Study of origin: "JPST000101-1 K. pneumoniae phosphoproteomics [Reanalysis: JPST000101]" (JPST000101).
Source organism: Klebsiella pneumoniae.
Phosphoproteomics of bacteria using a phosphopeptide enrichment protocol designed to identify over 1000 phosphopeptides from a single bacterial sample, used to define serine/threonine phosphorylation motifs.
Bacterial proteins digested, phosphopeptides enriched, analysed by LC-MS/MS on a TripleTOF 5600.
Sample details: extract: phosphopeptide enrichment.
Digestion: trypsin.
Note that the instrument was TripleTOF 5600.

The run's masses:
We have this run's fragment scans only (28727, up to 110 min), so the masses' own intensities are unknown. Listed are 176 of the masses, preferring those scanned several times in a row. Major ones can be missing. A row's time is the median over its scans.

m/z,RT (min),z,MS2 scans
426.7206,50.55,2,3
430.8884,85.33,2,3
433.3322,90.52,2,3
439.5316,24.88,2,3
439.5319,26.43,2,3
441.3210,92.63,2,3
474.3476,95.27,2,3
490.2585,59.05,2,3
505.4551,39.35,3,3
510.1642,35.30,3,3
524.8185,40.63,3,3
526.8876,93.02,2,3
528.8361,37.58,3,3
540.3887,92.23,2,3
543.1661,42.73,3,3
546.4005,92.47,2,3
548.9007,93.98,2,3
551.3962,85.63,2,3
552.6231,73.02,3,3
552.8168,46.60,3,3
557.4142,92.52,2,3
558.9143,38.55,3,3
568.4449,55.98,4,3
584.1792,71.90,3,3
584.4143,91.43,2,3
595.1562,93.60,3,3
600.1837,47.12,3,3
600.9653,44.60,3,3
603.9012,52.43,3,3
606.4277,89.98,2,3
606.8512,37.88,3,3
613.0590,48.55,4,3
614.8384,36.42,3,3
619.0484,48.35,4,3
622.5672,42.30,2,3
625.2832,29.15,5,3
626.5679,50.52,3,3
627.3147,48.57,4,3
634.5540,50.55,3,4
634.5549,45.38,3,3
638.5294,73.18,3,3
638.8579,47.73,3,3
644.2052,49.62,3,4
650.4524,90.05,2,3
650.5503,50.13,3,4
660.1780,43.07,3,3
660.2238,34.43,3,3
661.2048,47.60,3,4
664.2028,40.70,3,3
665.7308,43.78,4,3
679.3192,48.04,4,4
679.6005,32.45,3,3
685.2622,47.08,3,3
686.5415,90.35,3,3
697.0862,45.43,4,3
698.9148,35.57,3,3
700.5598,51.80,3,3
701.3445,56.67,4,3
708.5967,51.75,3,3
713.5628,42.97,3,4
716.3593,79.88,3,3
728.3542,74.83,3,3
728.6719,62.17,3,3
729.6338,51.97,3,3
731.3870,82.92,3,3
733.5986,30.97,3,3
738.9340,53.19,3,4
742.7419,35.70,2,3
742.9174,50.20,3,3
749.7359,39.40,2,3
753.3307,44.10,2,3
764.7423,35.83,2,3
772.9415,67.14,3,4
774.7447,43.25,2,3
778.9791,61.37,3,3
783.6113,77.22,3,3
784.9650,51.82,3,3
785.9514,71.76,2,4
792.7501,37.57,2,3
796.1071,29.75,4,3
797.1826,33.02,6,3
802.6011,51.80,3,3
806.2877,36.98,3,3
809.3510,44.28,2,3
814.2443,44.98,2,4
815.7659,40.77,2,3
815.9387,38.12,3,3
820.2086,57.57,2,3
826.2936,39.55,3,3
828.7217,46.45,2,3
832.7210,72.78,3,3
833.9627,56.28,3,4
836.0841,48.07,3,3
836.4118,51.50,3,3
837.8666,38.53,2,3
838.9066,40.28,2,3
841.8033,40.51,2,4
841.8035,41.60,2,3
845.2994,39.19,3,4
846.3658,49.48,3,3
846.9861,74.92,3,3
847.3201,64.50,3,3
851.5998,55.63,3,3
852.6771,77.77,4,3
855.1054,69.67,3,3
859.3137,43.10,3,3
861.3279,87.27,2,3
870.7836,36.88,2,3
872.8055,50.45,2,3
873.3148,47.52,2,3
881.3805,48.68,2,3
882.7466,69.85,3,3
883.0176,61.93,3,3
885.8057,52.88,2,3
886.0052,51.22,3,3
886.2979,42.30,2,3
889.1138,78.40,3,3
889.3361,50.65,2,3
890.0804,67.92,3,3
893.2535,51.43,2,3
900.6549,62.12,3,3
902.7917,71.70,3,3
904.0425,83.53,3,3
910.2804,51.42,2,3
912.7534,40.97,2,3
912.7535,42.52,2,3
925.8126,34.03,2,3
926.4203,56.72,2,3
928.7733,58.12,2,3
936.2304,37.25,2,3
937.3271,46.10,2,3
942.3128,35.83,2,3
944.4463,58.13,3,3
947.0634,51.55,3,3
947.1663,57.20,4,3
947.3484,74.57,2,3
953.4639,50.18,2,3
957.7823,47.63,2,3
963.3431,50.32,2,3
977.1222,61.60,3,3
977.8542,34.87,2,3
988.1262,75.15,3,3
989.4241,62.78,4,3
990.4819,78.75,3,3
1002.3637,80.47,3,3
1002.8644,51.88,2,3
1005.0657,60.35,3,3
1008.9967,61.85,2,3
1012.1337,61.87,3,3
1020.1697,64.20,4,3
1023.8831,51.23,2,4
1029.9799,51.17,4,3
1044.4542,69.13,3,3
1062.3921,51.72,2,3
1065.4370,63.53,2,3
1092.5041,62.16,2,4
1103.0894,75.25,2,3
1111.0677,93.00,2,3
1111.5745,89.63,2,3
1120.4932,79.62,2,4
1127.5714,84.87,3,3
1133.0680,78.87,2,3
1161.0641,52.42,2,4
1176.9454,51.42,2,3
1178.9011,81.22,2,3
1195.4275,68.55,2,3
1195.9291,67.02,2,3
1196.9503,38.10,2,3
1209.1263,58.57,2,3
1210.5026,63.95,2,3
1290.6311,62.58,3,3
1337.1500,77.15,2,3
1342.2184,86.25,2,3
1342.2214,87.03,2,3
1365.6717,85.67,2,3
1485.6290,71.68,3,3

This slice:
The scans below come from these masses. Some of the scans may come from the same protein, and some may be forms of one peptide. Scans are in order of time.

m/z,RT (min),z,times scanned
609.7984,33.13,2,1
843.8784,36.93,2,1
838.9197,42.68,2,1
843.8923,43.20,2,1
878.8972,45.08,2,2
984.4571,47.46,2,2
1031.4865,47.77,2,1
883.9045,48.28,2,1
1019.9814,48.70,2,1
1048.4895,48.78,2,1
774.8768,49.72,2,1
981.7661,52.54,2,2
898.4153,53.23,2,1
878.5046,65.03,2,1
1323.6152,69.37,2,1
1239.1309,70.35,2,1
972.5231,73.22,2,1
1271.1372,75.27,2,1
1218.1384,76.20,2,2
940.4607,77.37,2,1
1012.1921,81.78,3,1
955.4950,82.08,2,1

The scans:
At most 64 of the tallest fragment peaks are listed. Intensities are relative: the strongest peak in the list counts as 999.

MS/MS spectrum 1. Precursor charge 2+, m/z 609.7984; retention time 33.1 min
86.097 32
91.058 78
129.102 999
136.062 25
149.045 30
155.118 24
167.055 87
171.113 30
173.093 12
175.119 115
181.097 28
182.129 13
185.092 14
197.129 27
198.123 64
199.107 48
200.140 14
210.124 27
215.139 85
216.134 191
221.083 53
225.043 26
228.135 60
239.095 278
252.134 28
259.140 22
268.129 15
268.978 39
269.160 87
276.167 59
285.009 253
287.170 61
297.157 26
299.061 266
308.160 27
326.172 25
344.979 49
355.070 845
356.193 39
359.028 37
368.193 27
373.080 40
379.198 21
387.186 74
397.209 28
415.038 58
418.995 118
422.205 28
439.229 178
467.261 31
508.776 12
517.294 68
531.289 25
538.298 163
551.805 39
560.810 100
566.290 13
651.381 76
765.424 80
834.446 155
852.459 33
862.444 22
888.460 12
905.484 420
Putative peptide: SKAS[Phospho]NLVYTR
Confidence in the match: 0.99
Alternatives: n/a
From: DNA protection during starvation protein (dps, A6T6Q6)
Matched peaks:
86.097 32 imm(L/I)
91.058 78 n/a
129.102 999 n/a
136.062 25 n/a
149.045 30 n/a
155.118 24 n/a
167.055 87 n/a
171.113 30 n/a
173.093 12 n/a
175.119 115 y1+
181.097 28 n/a
182.129 13 n/a
185.092 14 n/a
197.129 27 n/a
198.123 64 b2-H2O+
199.107 48 b2-NH3+
200.140 14 n/a
210.124 27 n/a
215.139 85 n/a
216.134 191 b2+
221.083 53 n/a
225.043 26 n/a
228.135 60 n/a
239.095 278 n/a
252.134 28 n/a
259.140 22 y2-NH3+
268.129 15 n/a
268.978 39 n/a
269.160 87 b3-H2O+
276.167 59 y2+
285.009 253 n/a
287.170 61 b3+
297.157 26 n/a
299.061 266 n/a
308.160 27 n/a
326.172 25 n/a
344.979 49 n/a
355.070 845 n/a
356.193 39 b4-H3PO4+
359.028 37 n/a
368.193 27 n/a
373.080 40 n/a
379.198 21 n/a
387.186 74 n/a
397.209 28 n/a
415.038 58 n/a
418.995 118 n/a
422.205 28 y3-NH3+
439.229 178 y3+
467.261 31 n/a
508.776 12 n/a
517.294 68 y9-H3PO4++
531.289 25 n/a
538.298 163 y4+
551.805 39 n/a
560.810 100 precursor-H3PO4++
566.290 13 n/a
651.381 76 y5+
765.424 80 y6+
834.446 155 y7-H3PO4+
852.459 33 n/a
862.444 22 n/a
888.460 12 n/a
905.484 420 y8-H3PO4+

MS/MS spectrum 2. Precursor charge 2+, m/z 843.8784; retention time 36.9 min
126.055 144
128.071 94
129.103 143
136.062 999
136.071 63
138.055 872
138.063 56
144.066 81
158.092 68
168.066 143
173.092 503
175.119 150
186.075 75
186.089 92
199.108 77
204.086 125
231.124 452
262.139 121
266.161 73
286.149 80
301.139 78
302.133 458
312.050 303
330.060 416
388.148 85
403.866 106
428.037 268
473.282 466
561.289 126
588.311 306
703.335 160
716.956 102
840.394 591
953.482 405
Putative peptide: NADSC[Carbamidomethyl]SVIHDDALNR
Confidence in the match: 0.99
Alternatives: n/a
From: Putative glucose-6-phosphate 1-epimerase (G5628_08090, A0A6G4M7A5)
Matched peaks:
126.055 144 n/a
128.071 94 n/a
129.103 143 n/a
136.062 999 n/a
136.071 63 n/a
138.055 872 n/a
138.063 56 n/a
144.066 81 n/a
158.092 68 a2+
168.066 143 n/a
173.092 503 n/a
175.119 150 y1+
186.075 75 n/a
186.089 92 b2+
199.108 77 n/a
204.086 125 n/a
231.124 452 n/a
262.139 121 n/a
266.161 73 n/a
286.149 80 n/a
301.139 78 n/a
302.133 458 n/a
312.050 303 n/a
330.060 416 n/a
388.148 85 b4+
403.866 106 n/a
428.037 268 n/a
473.282 466 y4+
561.289 126 y10-H2O++
588.311 306 y5+
703.335 160 y6+
716.956 102 n/a
840.394 591 y7+
953.482 405 y8+

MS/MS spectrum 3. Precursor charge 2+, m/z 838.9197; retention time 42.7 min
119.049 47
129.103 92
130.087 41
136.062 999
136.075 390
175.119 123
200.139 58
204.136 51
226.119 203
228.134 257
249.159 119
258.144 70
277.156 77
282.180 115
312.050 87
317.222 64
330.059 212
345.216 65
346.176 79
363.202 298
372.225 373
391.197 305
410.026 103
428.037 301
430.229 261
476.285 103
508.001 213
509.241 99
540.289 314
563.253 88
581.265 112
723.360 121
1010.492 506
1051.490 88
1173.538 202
Putative peptide: GGIYLYPSTASHPEGK
Confidence in the match: 0.90
Alternatives: n/a
From: Fructose-1,6-bisphosphatase class 1 (fbp, A6THE3)
Matched peaks:
119.049 47 n/a
129.103 92 y1-H2O+
130.087 41 y1-NH3+
136.062 999 n/a
136.075 390 imm(Y)
175.119 123 n/a
200.139 58 a3+
204.136 51 y2+
226.119 203 n/a
228.134 257 b3+
249.159 119 n/a
258.144 70 n/a
277.156 77 n/a
282.180 115 n/a
312.050 87 n/a
317.222 64 n/a
330.059 212 n/a
345.216 65 n/a
346.176 79 n/a
363.202 298 a4+
372.225 373 n/a
391.197 305 b4+
410.026 103 n/a
428.037 301 n/a
430.229 261 y4+
476.285 103 n/a
508.001 213 n/a
509.241 99 n/a
540.289 314 n/a
563.253 88 n/a
581.265 112 internal-PSTASH
723.360 121 n/a
1010.492 506 y10+
1051.490 88 n/a
1173.538 202 y11+

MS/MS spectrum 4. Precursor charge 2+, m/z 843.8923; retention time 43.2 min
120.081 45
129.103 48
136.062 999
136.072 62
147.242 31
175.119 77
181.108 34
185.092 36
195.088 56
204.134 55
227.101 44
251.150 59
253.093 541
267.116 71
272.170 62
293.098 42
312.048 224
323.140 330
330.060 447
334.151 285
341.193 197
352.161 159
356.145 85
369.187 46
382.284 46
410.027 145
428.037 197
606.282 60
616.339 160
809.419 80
Putative peptide: HDVFESYPEELHGK
Confidence in the match: 0.90
Alternatives: n/a
From: Methyltransferase type 12 domain-containing protein (NCTC5052_05804, A0A377YRP2)
Matched peaks:
120.081 45 imm(F)
129.103 48 y1-H2O+
136.062 999 n/a
136.072 62 n/a
147.242 31 n/a
175.119 77 n/a
181.108 34 n/a
185.092 36 n/a
195.088 56 n/a
204.134 55 y2+
227.101 44 n/a
251.150 59 n/a
253.093 541 b2+
267.116 71 n/a
272.170 62 n/a
293.098 42 n/a
312.048 224 n/a
323.140 330 n/a
330.060 447 n/a
334.151 285 b3-H2O+
341.193 197 y3+
352.161 159 b3+
356.145 85 internal-PEE
369.187 46 n/a
382.284 46 n/a
410.027 145 n/a
428.037 197 n/a
606.282 60 n/a
616.339 160 n/a
809.419 80 y7+

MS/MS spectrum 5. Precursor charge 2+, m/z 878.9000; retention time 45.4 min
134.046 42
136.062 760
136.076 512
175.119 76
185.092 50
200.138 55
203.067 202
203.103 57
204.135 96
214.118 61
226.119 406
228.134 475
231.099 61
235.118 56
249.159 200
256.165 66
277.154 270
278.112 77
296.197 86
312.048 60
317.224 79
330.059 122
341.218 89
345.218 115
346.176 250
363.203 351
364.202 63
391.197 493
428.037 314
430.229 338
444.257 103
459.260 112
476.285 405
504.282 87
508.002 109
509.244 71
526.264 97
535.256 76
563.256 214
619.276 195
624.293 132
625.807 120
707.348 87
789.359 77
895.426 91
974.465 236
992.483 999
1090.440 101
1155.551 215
Against scan 3, this peptide measures about 79.96 Da heavier. Recurring here: that scan's b3+, b4+, y2+ and y4+.
Putative peptide: GGIYLYPSTAS[Phospho]HPEGK
Confidence in the match: 0.80
Alternatives: GGIYLYPS[Phospho]TASHPEGK (confidence 0.10); GGIYLYPST[Phospho]ASHPEGK (confidence 0.10)
From: Fructose-1,6-bisphosphatase class 1 (fbp, A6THE3)
Matched peaks for the first candidate:
134.046 42 n/a
136.062 760 n/a
136.076 512 imm(Y)
175.119 76 n/a
185.092 50 n/a
200.138 55 a3+
203.067 202 n/a
203.103 57 n/a
204.135 96 y2+
214.118 61 n/a
226.119 406 n/a
228.134 475 b3+
231.099 61 n/a
235.118 56 n/a
249.159 200 n/a
256.165 66 n/a
277.154 270 n/a
278.112 77 n/a
296.197 86 n/a
312.048 60 n/a
317.224 79 n/a
330.059 122 n/a
341.218 89 n/a
345.218 115 n/a
346.176 250 n/a
363.203 351 a4+
364.202 63 n/a
391.197 493 b4+
428.037 314 n/a
430.229 338 y4+
444.257 103 n/a
459.260 112 n/a
476.285 405 a5+
504.282 87 b5+
508.002 109 n/a
509.244 71 n/a
526.264 97 n/a
535.256 76 n/a
563.256 214 n/a
619.276 195 n/a
624.293 132 n/a
625.807 120 n/a
707.348 87 y7-H3PO4+
789.359 77 n/a
895.426 91 y9-H3PO4+
974.465 236 n/a
992.483 999 y10-H3PO4+
1090.440 101 n/a
1155.551 215 y11-H3PO4+

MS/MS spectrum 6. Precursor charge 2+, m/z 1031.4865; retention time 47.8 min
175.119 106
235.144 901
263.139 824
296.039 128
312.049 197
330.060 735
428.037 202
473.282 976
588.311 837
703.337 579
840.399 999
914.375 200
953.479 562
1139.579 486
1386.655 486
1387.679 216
Against scan 2, the neutral mass is about 375.22 Da heavier. The peaks in common include scan 2's y1+, y4+, y5+, y6+, y7+ and y8+.
Putative peptide: VYLNADSC[Carbamidomethyl]SVIHDDALNR
Confidence in the match: 0.99
Alternatives: n/a
From: Putative glucose-6-phosphate 1-epimerase (G5628_08090, A0A6G4M7A5)
Matched peaks:
175.119 106 y1+
235.144 901 a2+
263.139 824 b2+
296.039 128 n/a
312.049 197 n/a
330.060 735 n/a
428.037 202 n/a
473.282 976 y4+
588.311 837 y5+
703.337 579 y6+
840.399 999 y7+
914.375 200 n/a
953.479 562 y8+
1139.579 486 y10+
1386.655 486 y12+
1387.679 216 n/a

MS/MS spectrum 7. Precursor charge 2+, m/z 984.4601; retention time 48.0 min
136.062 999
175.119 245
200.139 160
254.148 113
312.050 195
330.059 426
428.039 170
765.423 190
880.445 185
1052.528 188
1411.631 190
Putative peptide: IDEAKDEDTADIFTAASR
Confidence in the match: 0.90
Alternatives: n/a
From: DNA protection during starvation protein (dps, A6T6Q6)
Matched peaks:
136.062 999 n/a
175.119 245 y1+
200.139 160 n/a
254.148 113 n/a
312.050 195 n/a
330.059 426 n/a
428.039 170 n/a
765.423 190 y7+
880.445 185 y8+
1052.528 188 y10+
1411.631 190 y13+

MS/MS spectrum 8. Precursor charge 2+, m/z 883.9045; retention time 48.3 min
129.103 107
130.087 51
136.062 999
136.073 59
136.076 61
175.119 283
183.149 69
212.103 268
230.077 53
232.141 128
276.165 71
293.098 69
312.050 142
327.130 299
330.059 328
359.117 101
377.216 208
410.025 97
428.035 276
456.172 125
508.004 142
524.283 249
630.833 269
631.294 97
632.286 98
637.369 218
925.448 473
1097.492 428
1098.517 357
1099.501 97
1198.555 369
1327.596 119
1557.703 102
Putative peptide: LPNDETGDC[Carbamidomethyl]QLFTTR
Confidence in the match: 0.99
Alternatives: n/a
From: D-amino acid dehydrogenase (dadA, A6TAW4)
Matched peaks:
129.103 107 n/a
130.087 51 n/a
136.062 999 n/a
136.073 59 n/a
136.076 61 n/a
175.119 283 y1+
183.149 69 a2+
212.103 268 n/a
230.077 53 n/a
232.141 128 n/a
276.165 71 y2+
293.098 69 n/a
312.050 142 n/a
327.130 299 internal-PND
330.059 328 n/a
359.117 101 internal-NDE
377.216 208 y3+
410.025 97 n/a
428.035 276 n/a
456.172 125 internal-PNDE
508.004 142 n/a
524.283 249 y4+
630.833 269 n/a
631.294 97 n/a
632.286 98 n/a
637.369 218 y5+
925.448 473 y7+
1097.492 428 y9+
1098.517 357 n/a
1099.501 97 n/a
1198.555 369 y10+
1327.596 119 y11+
1557.703 102 n/a

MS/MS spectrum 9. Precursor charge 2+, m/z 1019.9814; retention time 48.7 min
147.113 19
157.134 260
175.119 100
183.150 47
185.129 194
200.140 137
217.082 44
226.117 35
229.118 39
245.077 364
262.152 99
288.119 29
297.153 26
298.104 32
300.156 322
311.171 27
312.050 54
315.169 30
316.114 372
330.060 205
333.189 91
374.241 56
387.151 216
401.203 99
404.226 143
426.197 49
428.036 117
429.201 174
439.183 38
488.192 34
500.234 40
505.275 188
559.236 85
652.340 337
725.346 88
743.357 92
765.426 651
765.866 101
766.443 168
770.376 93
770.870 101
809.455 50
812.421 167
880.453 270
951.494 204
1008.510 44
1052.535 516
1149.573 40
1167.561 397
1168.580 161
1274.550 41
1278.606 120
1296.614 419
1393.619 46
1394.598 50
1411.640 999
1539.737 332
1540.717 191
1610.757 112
Against scan 7, this peptide measures about 71.04 Da heavier. Recurring here: scan 7's y1+, y7+, y8+, y10+ and y13+.
Putative peptide: AIDEAKDEDTADIFTAASR
Confidence in the match: 0.99
Alternatives: n/a
From: DNA protection during starvation protein (dps, A6T6Q6)
Matched peaks:
147.113 19 n/a
157.134 260 a2+
175.119 100 y1+
183.150 47 n/a
185.129 194 b2+
200.140 137 internal-AK
217.082 44 internal-DT
226.117 35 n/a
229.118 39 internal-ID
245.077 364 internal-DE
262.152 99 y2+
288.119 29 internal-DTA
297.153 26 n/a
298.104 32 internal-DEA-H2O
300.156 322 b3+
311.171 27 n/a
312.050 54 n/a
315.169 30 internal-AKD
316.114 372 internal-DEA
330.060 205 n/a
333.189 91 y3+
374.241 56 n/a
387.151 216 n/a
401.203 99 a4+
404.226 143 y4+
426.197 49 n/a
428.036 117 n/a
429.201 174 b4+
439.183 38 n/a
488.192 34 n/a
500.234 40 b5+
505.275 188 y5+
559.236 85 n/a
652.340 337 y6+
725.346 88 b7-H2O+
743.357 92 b7+
765.426 651 y7+
765.866 101 n/a
766.443 168 n/a
770.376 93 y14++
770.870 101 n/a
809.455 50 n/a
812.421 167 n/a
880.453 270 y8+
951.494 204 y9+
1008.510 44 n/a
1052.535 516 y10+
1149.573 40 y11-H2O+
1167.561 397 y11+
1168.580 161 n/a
1274.550 41 b12+
1278.606 120 y12-H2O+
1296.614 419 y12+
1393.619 46 y13-H2O+
1394.598 50 y13-NH3+
1411.640 999 y13+
1539.737 332 y14+
1540.717 191 n/a
1610.757 112 y15+

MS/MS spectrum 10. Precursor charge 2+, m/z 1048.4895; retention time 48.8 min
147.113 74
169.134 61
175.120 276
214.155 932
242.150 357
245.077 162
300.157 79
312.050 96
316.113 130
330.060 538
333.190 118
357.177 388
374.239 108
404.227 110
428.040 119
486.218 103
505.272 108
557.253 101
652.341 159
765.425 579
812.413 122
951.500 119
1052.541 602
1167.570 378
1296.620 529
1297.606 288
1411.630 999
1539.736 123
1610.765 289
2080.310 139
Compared with scan 9, this peptide measures about 57.02 Da heavier. Recurring here: that scan's y7+, y9+, y10+, y11+, y12+, y13+, y14+ and y15+. Moved by the same mass: scan 9's b2+ to 242.150, b3+ to 357.177, b4+ to 486.218, b5+ to 557.253.
Putative peptide: [Carbamidomethyl]-AIDEAKDEDTADIFTAASR
Confidence in the match: 0.75
Alternatives: n/a
From: DNA protection during starvation protein (dps, A6T6Q6), if the peptide is right
Matched peaks:
147.113 74 n/a
169.134 61 n/a
175.120 276 y1+
214.155 932 a2+
242.150 357 b2+
245.077 162 internal-DE
300.157 79 internal-ADI
312.050 96 n/a
316.113 130 internal-DEA
330.060 538 n/a
333.190 118 y3+
357.177 388 b3+
374.239 108 n/a
404.227 110 y4+
428.040 119 n/a
486.218 103 b4+
505.272 108 y5+
557.253 101 b5+
652.341 159 y6+
765.425 579 y7+
812.413 122 n/a
951.500 119 y9+
1052.541 602 y10+
1167.570 378 y11+
1296.620 529 y12+
1297.606 288 n/a
1411.630 999 y13+
1539.736 123 y14+
1610.765 289 y15+
2080.310 139 n/a

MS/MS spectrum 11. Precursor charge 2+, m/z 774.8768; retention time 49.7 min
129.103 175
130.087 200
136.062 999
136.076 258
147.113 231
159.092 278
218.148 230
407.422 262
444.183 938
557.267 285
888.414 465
Putative peptide: RDGDLPAYWADAAK
Confidence in the match: 0.90
Alternatives: n/a
From: UDP-glucose 4-epimerase (galE_2, A0A378BIX7)
Matched peaks:
129.103 175 y1-H2O+
130.087 200 y1-NH3+
136.062 999 n/a
136.076 258 imm(Y)
147.113 231 y1+
159.092 278 imm(W)
218.148 230 y2+
407.422 262 n/a
444.183 938 b4+
557.267 285 b5+
888.414 465 b8+

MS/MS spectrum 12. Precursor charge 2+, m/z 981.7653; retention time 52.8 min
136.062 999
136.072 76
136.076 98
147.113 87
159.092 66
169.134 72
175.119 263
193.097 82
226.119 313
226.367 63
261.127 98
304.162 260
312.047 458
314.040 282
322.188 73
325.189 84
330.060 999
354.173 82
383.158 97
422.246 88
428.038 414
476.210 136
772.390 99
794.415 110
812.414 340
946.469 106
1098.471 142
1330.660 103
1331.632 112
Putative peptide: unknown

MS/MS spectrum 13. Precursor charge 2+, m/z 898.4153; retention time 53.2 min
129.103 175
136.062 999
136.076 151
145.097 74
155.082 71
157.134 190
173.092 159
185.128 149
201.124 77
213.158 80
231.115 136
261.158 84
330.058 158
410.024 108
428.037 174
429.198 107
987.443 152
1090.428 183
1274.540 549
Against scan 9, this peptide measures about 243.13 Da lighter. The peaks in common include scan 9's b2+, b4+ and b12+.
Putative peptide: AIDEAKDEDTADIFTAA
Confidence in the match: 0.90
Alternatives: n/a
From: DNA protection during starvation protein (dps, A6T6Q6)
Matched peaks:
129.103 175 n/a
136.062 999 n/a
136.076 151 n/a
145.097 74 n/a
155.082 71 n/a
157.134 190 a2+
173.092 159 n/a
185.128 149 b2+
201.124 77 n/a
213.158 80 n/a
231.115 136 n/a
261.158 84 n/a
330.058 158 n/a
410.024 108 n/a
428.037 174 n/a
429.198 107 b4+
987.443 152 b9+
1090.428 183 n/a
1274.540 549 b12+

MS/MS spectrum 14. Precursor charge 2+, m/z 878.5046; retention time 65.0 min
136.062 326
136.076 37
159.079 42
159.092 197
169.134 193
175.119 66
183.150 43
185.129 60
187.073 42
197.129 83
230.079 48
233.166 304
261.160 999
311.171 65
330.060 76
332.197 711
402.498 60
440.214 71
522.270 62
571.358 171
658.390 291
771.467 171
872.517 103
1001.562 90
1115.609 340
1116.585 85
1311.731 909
Putative peptide: IFALPVNETISPVISR
Confidence in the match: 0.99
Alternatives: n/a
From: Putative glucose-6-phosphate 1-epimerase (G5628_08090, A0A6G4M7A5)
Matched peaks:
136.062 326 n/a
136.076 37 n/a
159.079 42 n/a
159.092 197 n/a
169.134 193 internal-PV-CO
175.119 66 y1+
183.150 43 n/a
185.129 60 internal-AL
187.073 42 n/a
197.129 83 internal-PV
230.079 48 n/a
233.166 304 a2+
261.160 999 b2+
311.171 65 internal-PVN
330.060 76 n/a
332.197 711 b3+
402.498 60 n/a
440.214 71 internal-PVNE
522.270 62 n/a
571.358 171 y5+
658.390 291 y6+
771.467 171 y7+
872.517 103 y8+
1001.562 90 y9+
1115.609 340 y10+
1116.585 85 n/a
1311.731 909 y12+

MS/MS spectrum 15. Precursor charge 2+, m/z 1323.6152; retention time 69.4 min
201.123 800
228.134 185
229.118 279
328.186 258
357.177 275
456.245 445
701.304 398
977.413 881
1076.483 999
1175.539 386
Putative peptide: DIVAGIASEEEDEIVVFEGC[Carbamidomethyl]EHAK
Confidence in the match: 0.90
Alternatives: n/a
From: Fructose-1,6-bisphosphatase class 1 (fbp, A6THE3)
Matched peaks:
201.123 800 a2+
228.134 185 internal-VAG
229.118 279 b2+
328.186 258 b3+
357.177 275 n/a
456.245 445 b5+
701.304 398 y6+
977.413 881 y8+
1076.483 999 y9+
1175.539 386 n/a

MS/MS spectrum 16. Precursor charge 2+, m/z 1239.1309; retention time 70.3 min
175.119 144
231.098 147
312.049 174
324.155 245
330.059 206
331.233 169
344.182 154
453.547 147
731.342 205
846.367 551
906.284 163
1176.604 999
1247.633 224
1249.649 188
Putative peptide: TELAGVSGC[Carbamidomethyl]AVAIAPPEMYLDLAK isolated at M+1
Confidence in the match: 0.60
Alternatives: n/a
From: Triosephosphate isomerase (tpiA, Q7X222), if the peptide is right
Matched peaks:
175.119 144 n/a
231.098 147 b2+
312.049 174 n/a
324.155 245 internal-PPE
330.059 206 n/a
331.233 169 y3+
344.182 154 b3+
453.547 147 n/a
731.342 205 internal-PPEMYL
846.367 551 n/a
906.284 163 n/a
1176.604 999 y10+
1247.633 224 y11+
1249.649 188 n/a

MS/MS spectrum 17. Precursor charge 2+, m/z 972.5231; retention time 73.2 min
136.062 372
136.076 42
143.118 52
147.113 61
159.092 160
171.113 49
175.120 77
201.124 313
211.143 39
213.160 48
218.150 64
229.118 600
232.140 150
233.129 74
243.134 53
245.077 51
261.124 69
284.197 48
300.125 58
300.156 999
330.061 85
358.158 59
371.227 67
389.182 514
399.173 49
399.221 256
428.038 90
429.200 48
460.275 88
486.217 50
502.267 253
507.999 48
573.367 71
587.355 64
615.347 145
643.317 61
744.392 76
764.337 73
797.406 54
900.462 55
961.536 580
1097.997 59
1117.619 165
Putative peptide: DIAVLEDAGVPYQLLEAK
Confidence in the match: 0.99
Alternatives: n/a
From: D-amino acid dehydrogenase (dadA, A6TAW4)
Matched peaks:
136.062 372 n/a
136.076 42 imm(Y)
143.118 52 internal-AV-CO
147.113 61 y1+
159.092 160 n/a
171.113 49 internal-AV
175.120 77 n/a
201.124 313 a2+
211.143 39 n/a
213.160 48 internal-VL
218.150 64 y2+
229.118 600 b2+
232.140 150 n/a
233.129 74 internal-PY-CO
243.134 53 internal-LE
245.077 51 internal-ED
261.124 69 internal-PY
284.197 48 internal-IAV
300.125 58 n/a
300.156 999 b3+
330.061 85 n/a
358.158 59 internal-LED
371.227 67 a4+
389.182 514 internal-PYQ
399.173 49 n/a
399.221 256 b4+
428.038 90 n/a
429.200 48 internal-LEDA
460.275 88 y4+
486.217 50 n/a
502.267 253 internal-PYQL
507.999 48 n/a
573.367 71 y5+
587.355 64 n/a
615.347 145 internal-PYQLL
643.317 61 n/a
744.392 76 internal-PYQLLE
764.337 73 n/a
797.406 54 n/a
900.462 55 n/a
961.536 580 y8+
1097.997 59 n/a
1117.619 165 y10+

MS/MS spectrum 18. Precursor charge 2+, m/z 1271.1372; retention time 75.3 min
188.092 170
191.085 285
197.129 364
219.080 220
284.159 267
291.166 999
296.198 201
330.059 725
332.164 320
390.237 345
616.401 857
Putative peptide: SMISPVVC[Carbamidomethyl]SNSDDYSALVILVSGK
Confidence in the match: 0.60
Alternatives: n/a
From: PTS N-acetyl glucosamine transporter subunit IIABC (ptsG_2, A0A331YCL5), if the peptide is right
Matched peaks:
188.092 170 n/a
191.085 285 a2+
197.129 364 internal-PV
219.080 220 b2+
284.159 267 internal-SPV
291.166 999 y3+
296.198 201 internal-PVV
330.059 725 n/a
332.164 320 b3+
390.237 345 y4+
616.401 857 y6+

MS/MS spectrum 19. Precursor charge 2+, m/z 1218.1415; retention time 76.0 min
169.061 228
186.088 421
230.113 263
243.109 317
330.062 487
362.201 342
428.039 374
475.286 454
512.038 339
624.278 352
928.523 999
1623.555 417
Putative peptide: TQGAAAFEGVVIAYEPVWAIGTGK
Confidence in the match: 0.60
Alternatives: n/a
From: a variant or close relative of Triosephosphate isomerase (tpiA, Q7X222), if the peptide is right
Matched peaks:
169.061 228 n/a
186.088 421 internal-QG
230.113 263 b2+
243.109 317 n/a
330.062 487 n/a
362.201 342 y4+
428.039 374 n/a
475.286 454 y5+
512.038 339 n/a
624.278 352 n/a
928.523 999 y9+
1623.555 417 n/a

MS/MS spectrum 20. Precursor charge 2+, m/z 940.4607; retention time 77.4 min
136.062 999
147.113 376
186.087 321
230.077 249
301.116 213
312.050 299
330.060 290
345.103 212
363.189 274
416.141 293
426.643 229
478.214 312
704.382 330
Putative peptide: ANDDLLNSFWLLDSEK
Confidence in the match: 0.90
Alternatives: n/a
From: Autonomous glycyl radical cofactor (grcA, A6TCJ1)
Matched peaks:
136.062 999 n/a
147.113 376 y1+
186.087 321 b2+
230.077 249 internal-ND
301.116 213 b3+
312.050 299 n/a
330.060 290 n/a
345.103 212 internal-NDD
363.189 274 y3+
416.141 293 b4+
426.643 229 n/a
478.214 312 y4+
704.382 330 y6+

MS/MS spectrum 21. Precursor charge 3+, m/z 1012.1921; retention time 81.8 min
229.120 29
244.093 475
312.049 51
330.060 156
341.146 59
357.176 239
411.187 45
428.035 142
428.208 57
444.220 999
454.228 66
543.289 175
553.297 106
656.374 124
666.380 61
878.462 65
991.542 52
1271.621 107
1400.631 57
Putative peptide: DQLAPGGELVLETLVVEGDENTVLVPGDR
Confidence in the match: 0.90
Alternatives: n/a
From: tRNA U34 carboxymethyltransferase (cmoB, A6TB40)
Matched peaks:
229.120 29 internal-VE
244.093 475 b2+
312.049 51 n/a
330.060 156 n/a
341.146 59 internal-PGGE
357.176 239 b3+
411.187 45 b4-NH3+
428.035 142 n/a
428.208 57 n/a
444.220 999 y4+
454.228 66 internal-PGGEL
543.289 175 y5+
553.297 106 internal-PGGELV
656.374 124 y6+
666.380 61 n/a
878.462 65 n/a
991.542 52 n/a
1271.621 107 y12+
1400.631 57 n/a

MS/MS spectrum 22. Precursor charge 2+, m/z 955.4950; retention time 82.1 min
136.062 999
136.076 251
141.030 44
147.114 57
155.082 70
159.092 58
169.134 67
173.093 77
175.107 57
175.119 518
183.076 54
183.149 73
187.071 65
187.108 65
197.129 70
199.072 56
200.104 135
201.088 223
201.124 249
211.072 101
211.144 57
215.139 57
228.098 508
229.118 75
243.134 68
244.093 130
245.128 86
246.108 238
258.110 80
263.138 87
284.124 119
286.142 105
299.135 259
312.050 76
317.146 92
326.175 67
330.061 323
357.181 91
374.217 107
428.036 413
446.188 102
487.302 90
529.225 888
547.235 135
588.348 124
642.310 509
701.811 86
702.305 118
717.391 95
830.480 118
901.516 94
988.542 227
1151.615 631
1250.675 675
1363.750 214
Putative peptide: [Carbamidomethyl]-STAETIVYSALETLAQR
Confidence in the match: 0.75
Alternatives: n/a
From: Small ribosomal subunit protein uS7 (rpsG, A6TEX9), if the peptide is right
Matched peaks:
136.062 999 n/a
136.076 251 imm(Y)
141.030 44 n/a
147.114 57 n/a
155.082 70 internal-TA-H2O
159.092 58 n/a
169.134 67 n/a
173.093 77 internal-TA
175.107 57 n/a
175.119 518 y1+
183.076 54 internal-AE-H2O
183.149 73 n/a
187.071 65 n/a
187.108 65 n/a
197.129 70 internal-TI-H2O
199.072 56 n/a
200.104 135 internal-AQ
201.088 223 internal-AE
201.124 249 n/a
211.072 101 n/a
211.144 57 n/a
215.139 57 internal-TI
228.098 508 b2-H2O+
229.118 75 n/a
243.134 68 internal-LE
244.093 130 n/a
245.128 86 n/a
246.108 238 b2+
258.110 80 n/a
263.138 87 internal-VY
284.124 119 n/a
286.142 105 n/a
299.135 259 b3-H2O+
312.050 76 n/a
317.146 92 b3+
326.175 67 n/a
330.061 323 n/a
357.181 91 n/a
374.217 107 y3+
428.036 413 n/a
446.188 102 b4+
487.302 90 y4+
529.225 888 b5-H2O+
547.235 135 b5+
588.348 124 y5+
642.310 509 b6-H2O+
701.811 86 n/a
702.305 118 n/a
717.391 95 y6+
830.480 118 y7+
901.516 94 y8+
988.542 227 y9+
1151.615 631 y10+
1250.675 675 y11+
1363.750 214 y12+

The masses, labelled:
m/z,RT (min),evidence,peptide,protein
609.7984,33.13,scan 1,SKAS[Phospho]NLVYTR,dps
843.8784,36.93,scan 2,NADSC[Carbamidomethyl]SVIHDDALNR,Putative glucose-6-phosphate 1-epimerase (A0A6G4M7A5)
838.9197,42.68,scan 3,GGIYLYPSTASHPEGK,fbp
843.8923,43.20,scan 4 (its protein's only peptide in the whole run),HDVFESYPEELHGK,Methyltransferase type 12 domain-containing protein (A0A377YRP2) (rests on one peptide)
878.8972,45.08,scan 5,GGIYLYPSTAS[Phospho]HPEGK (site uncertain),fbp
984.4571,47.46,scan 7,IDEAKDEDTADIFTAASR,dps
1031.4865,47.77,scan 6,VYLNADSC[Carbamidomethyl]SVIHDDALNR,Putative glucose-6-phosphate 1-epimerase (A0A6G4M7A5)
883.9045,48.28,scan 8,LPNDETGDC[Carbamidomethyl]QLFTTR,dadA
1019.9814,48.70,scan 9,AIDEAKDEDTADIFTAASR,dps
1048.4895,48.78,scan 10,[Carbamidomethyl]-AIDEAKDEDTADIFTAASR (uncertain),"dps, if the peptide is right"
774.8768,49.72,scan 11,RDGDLPAYWADAAK,UDP-glucose 4-epimerase (A0A378BIX7)
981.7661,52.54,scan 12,no label,-
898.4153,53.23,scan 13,AIDEAKDEDTADIFTAA,dps
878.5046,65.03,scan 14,IFALPVNETISPVISR,Putative glucose-6-phosphate 1-epimerase (A0A6G4M7A5)
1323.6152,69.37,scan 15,DIVAGIASEEEDEIVVFEGC[Carbamidomethyl]EHAK,fbp
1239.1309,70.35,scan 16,TELAGVSGC[Carbamidomethyl]AVAIAPPEMYLDLAK isolated at M+1 (uncertain),"tpiA, if the peptide is right"
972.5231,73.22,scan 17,DIAVLEDAGVPYQLLEAK,dadA
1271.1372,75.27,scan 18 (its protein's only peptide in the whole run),SMISPVVC[Carbamidomethyl]SNSDDYSALVILVSGK (uncertain),"PTS N-acetyl glucosamine transporter subunit IIABC (A0A331YCL5), if the peptide is right (rests on one peptide)"
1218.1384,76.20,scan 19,TQGAAAFEGVVIAYEPVWAIGTGK (uncertain),"a variant or close relative of tpiA, if the peptide is right"
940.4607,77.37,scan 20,ANDDLLNSFWLLDSEK,grcA
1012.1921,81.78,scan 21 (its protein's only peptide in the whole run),DQLAPGGELVLETLVVEGDENTVLVPGDR,cmoB (rests on one peptide)
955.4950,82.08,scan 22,[Carbamidomethyl]-STAETIVYSALETLAQR (uncertain),"rpsG, if the peptide is right"

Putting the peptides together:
- Scans 1, 7, 9 and 13: 4 peptides of DNA protection during starvation protein (dps, A6T6Q6). These scans cover residues 9-18 and 135-153 of its 167 residues. Scan 10 may belong here too.
- Scans 2, 6 and 14: 3 peptides of Putative glucose-6-phosphate 1-epimerase (G5628_08090, A0A6G4M7A5). These scans cover residues 5-20 and 210-227 of its 295 residues.
- Scans 3, 5 and 15: 2 peptides of Fructose-1,6-bisphosphatase class 1 (fbp, A6THE3). These scans cover residues 81-104 and 254-269 of its 332 residues.
- Scans 8 and 17: 2 peptides of D-amino acid dehydrogenase (dadA, A6TAW4). These scans cover residues 153-170 and 192-206 of its 432 residues.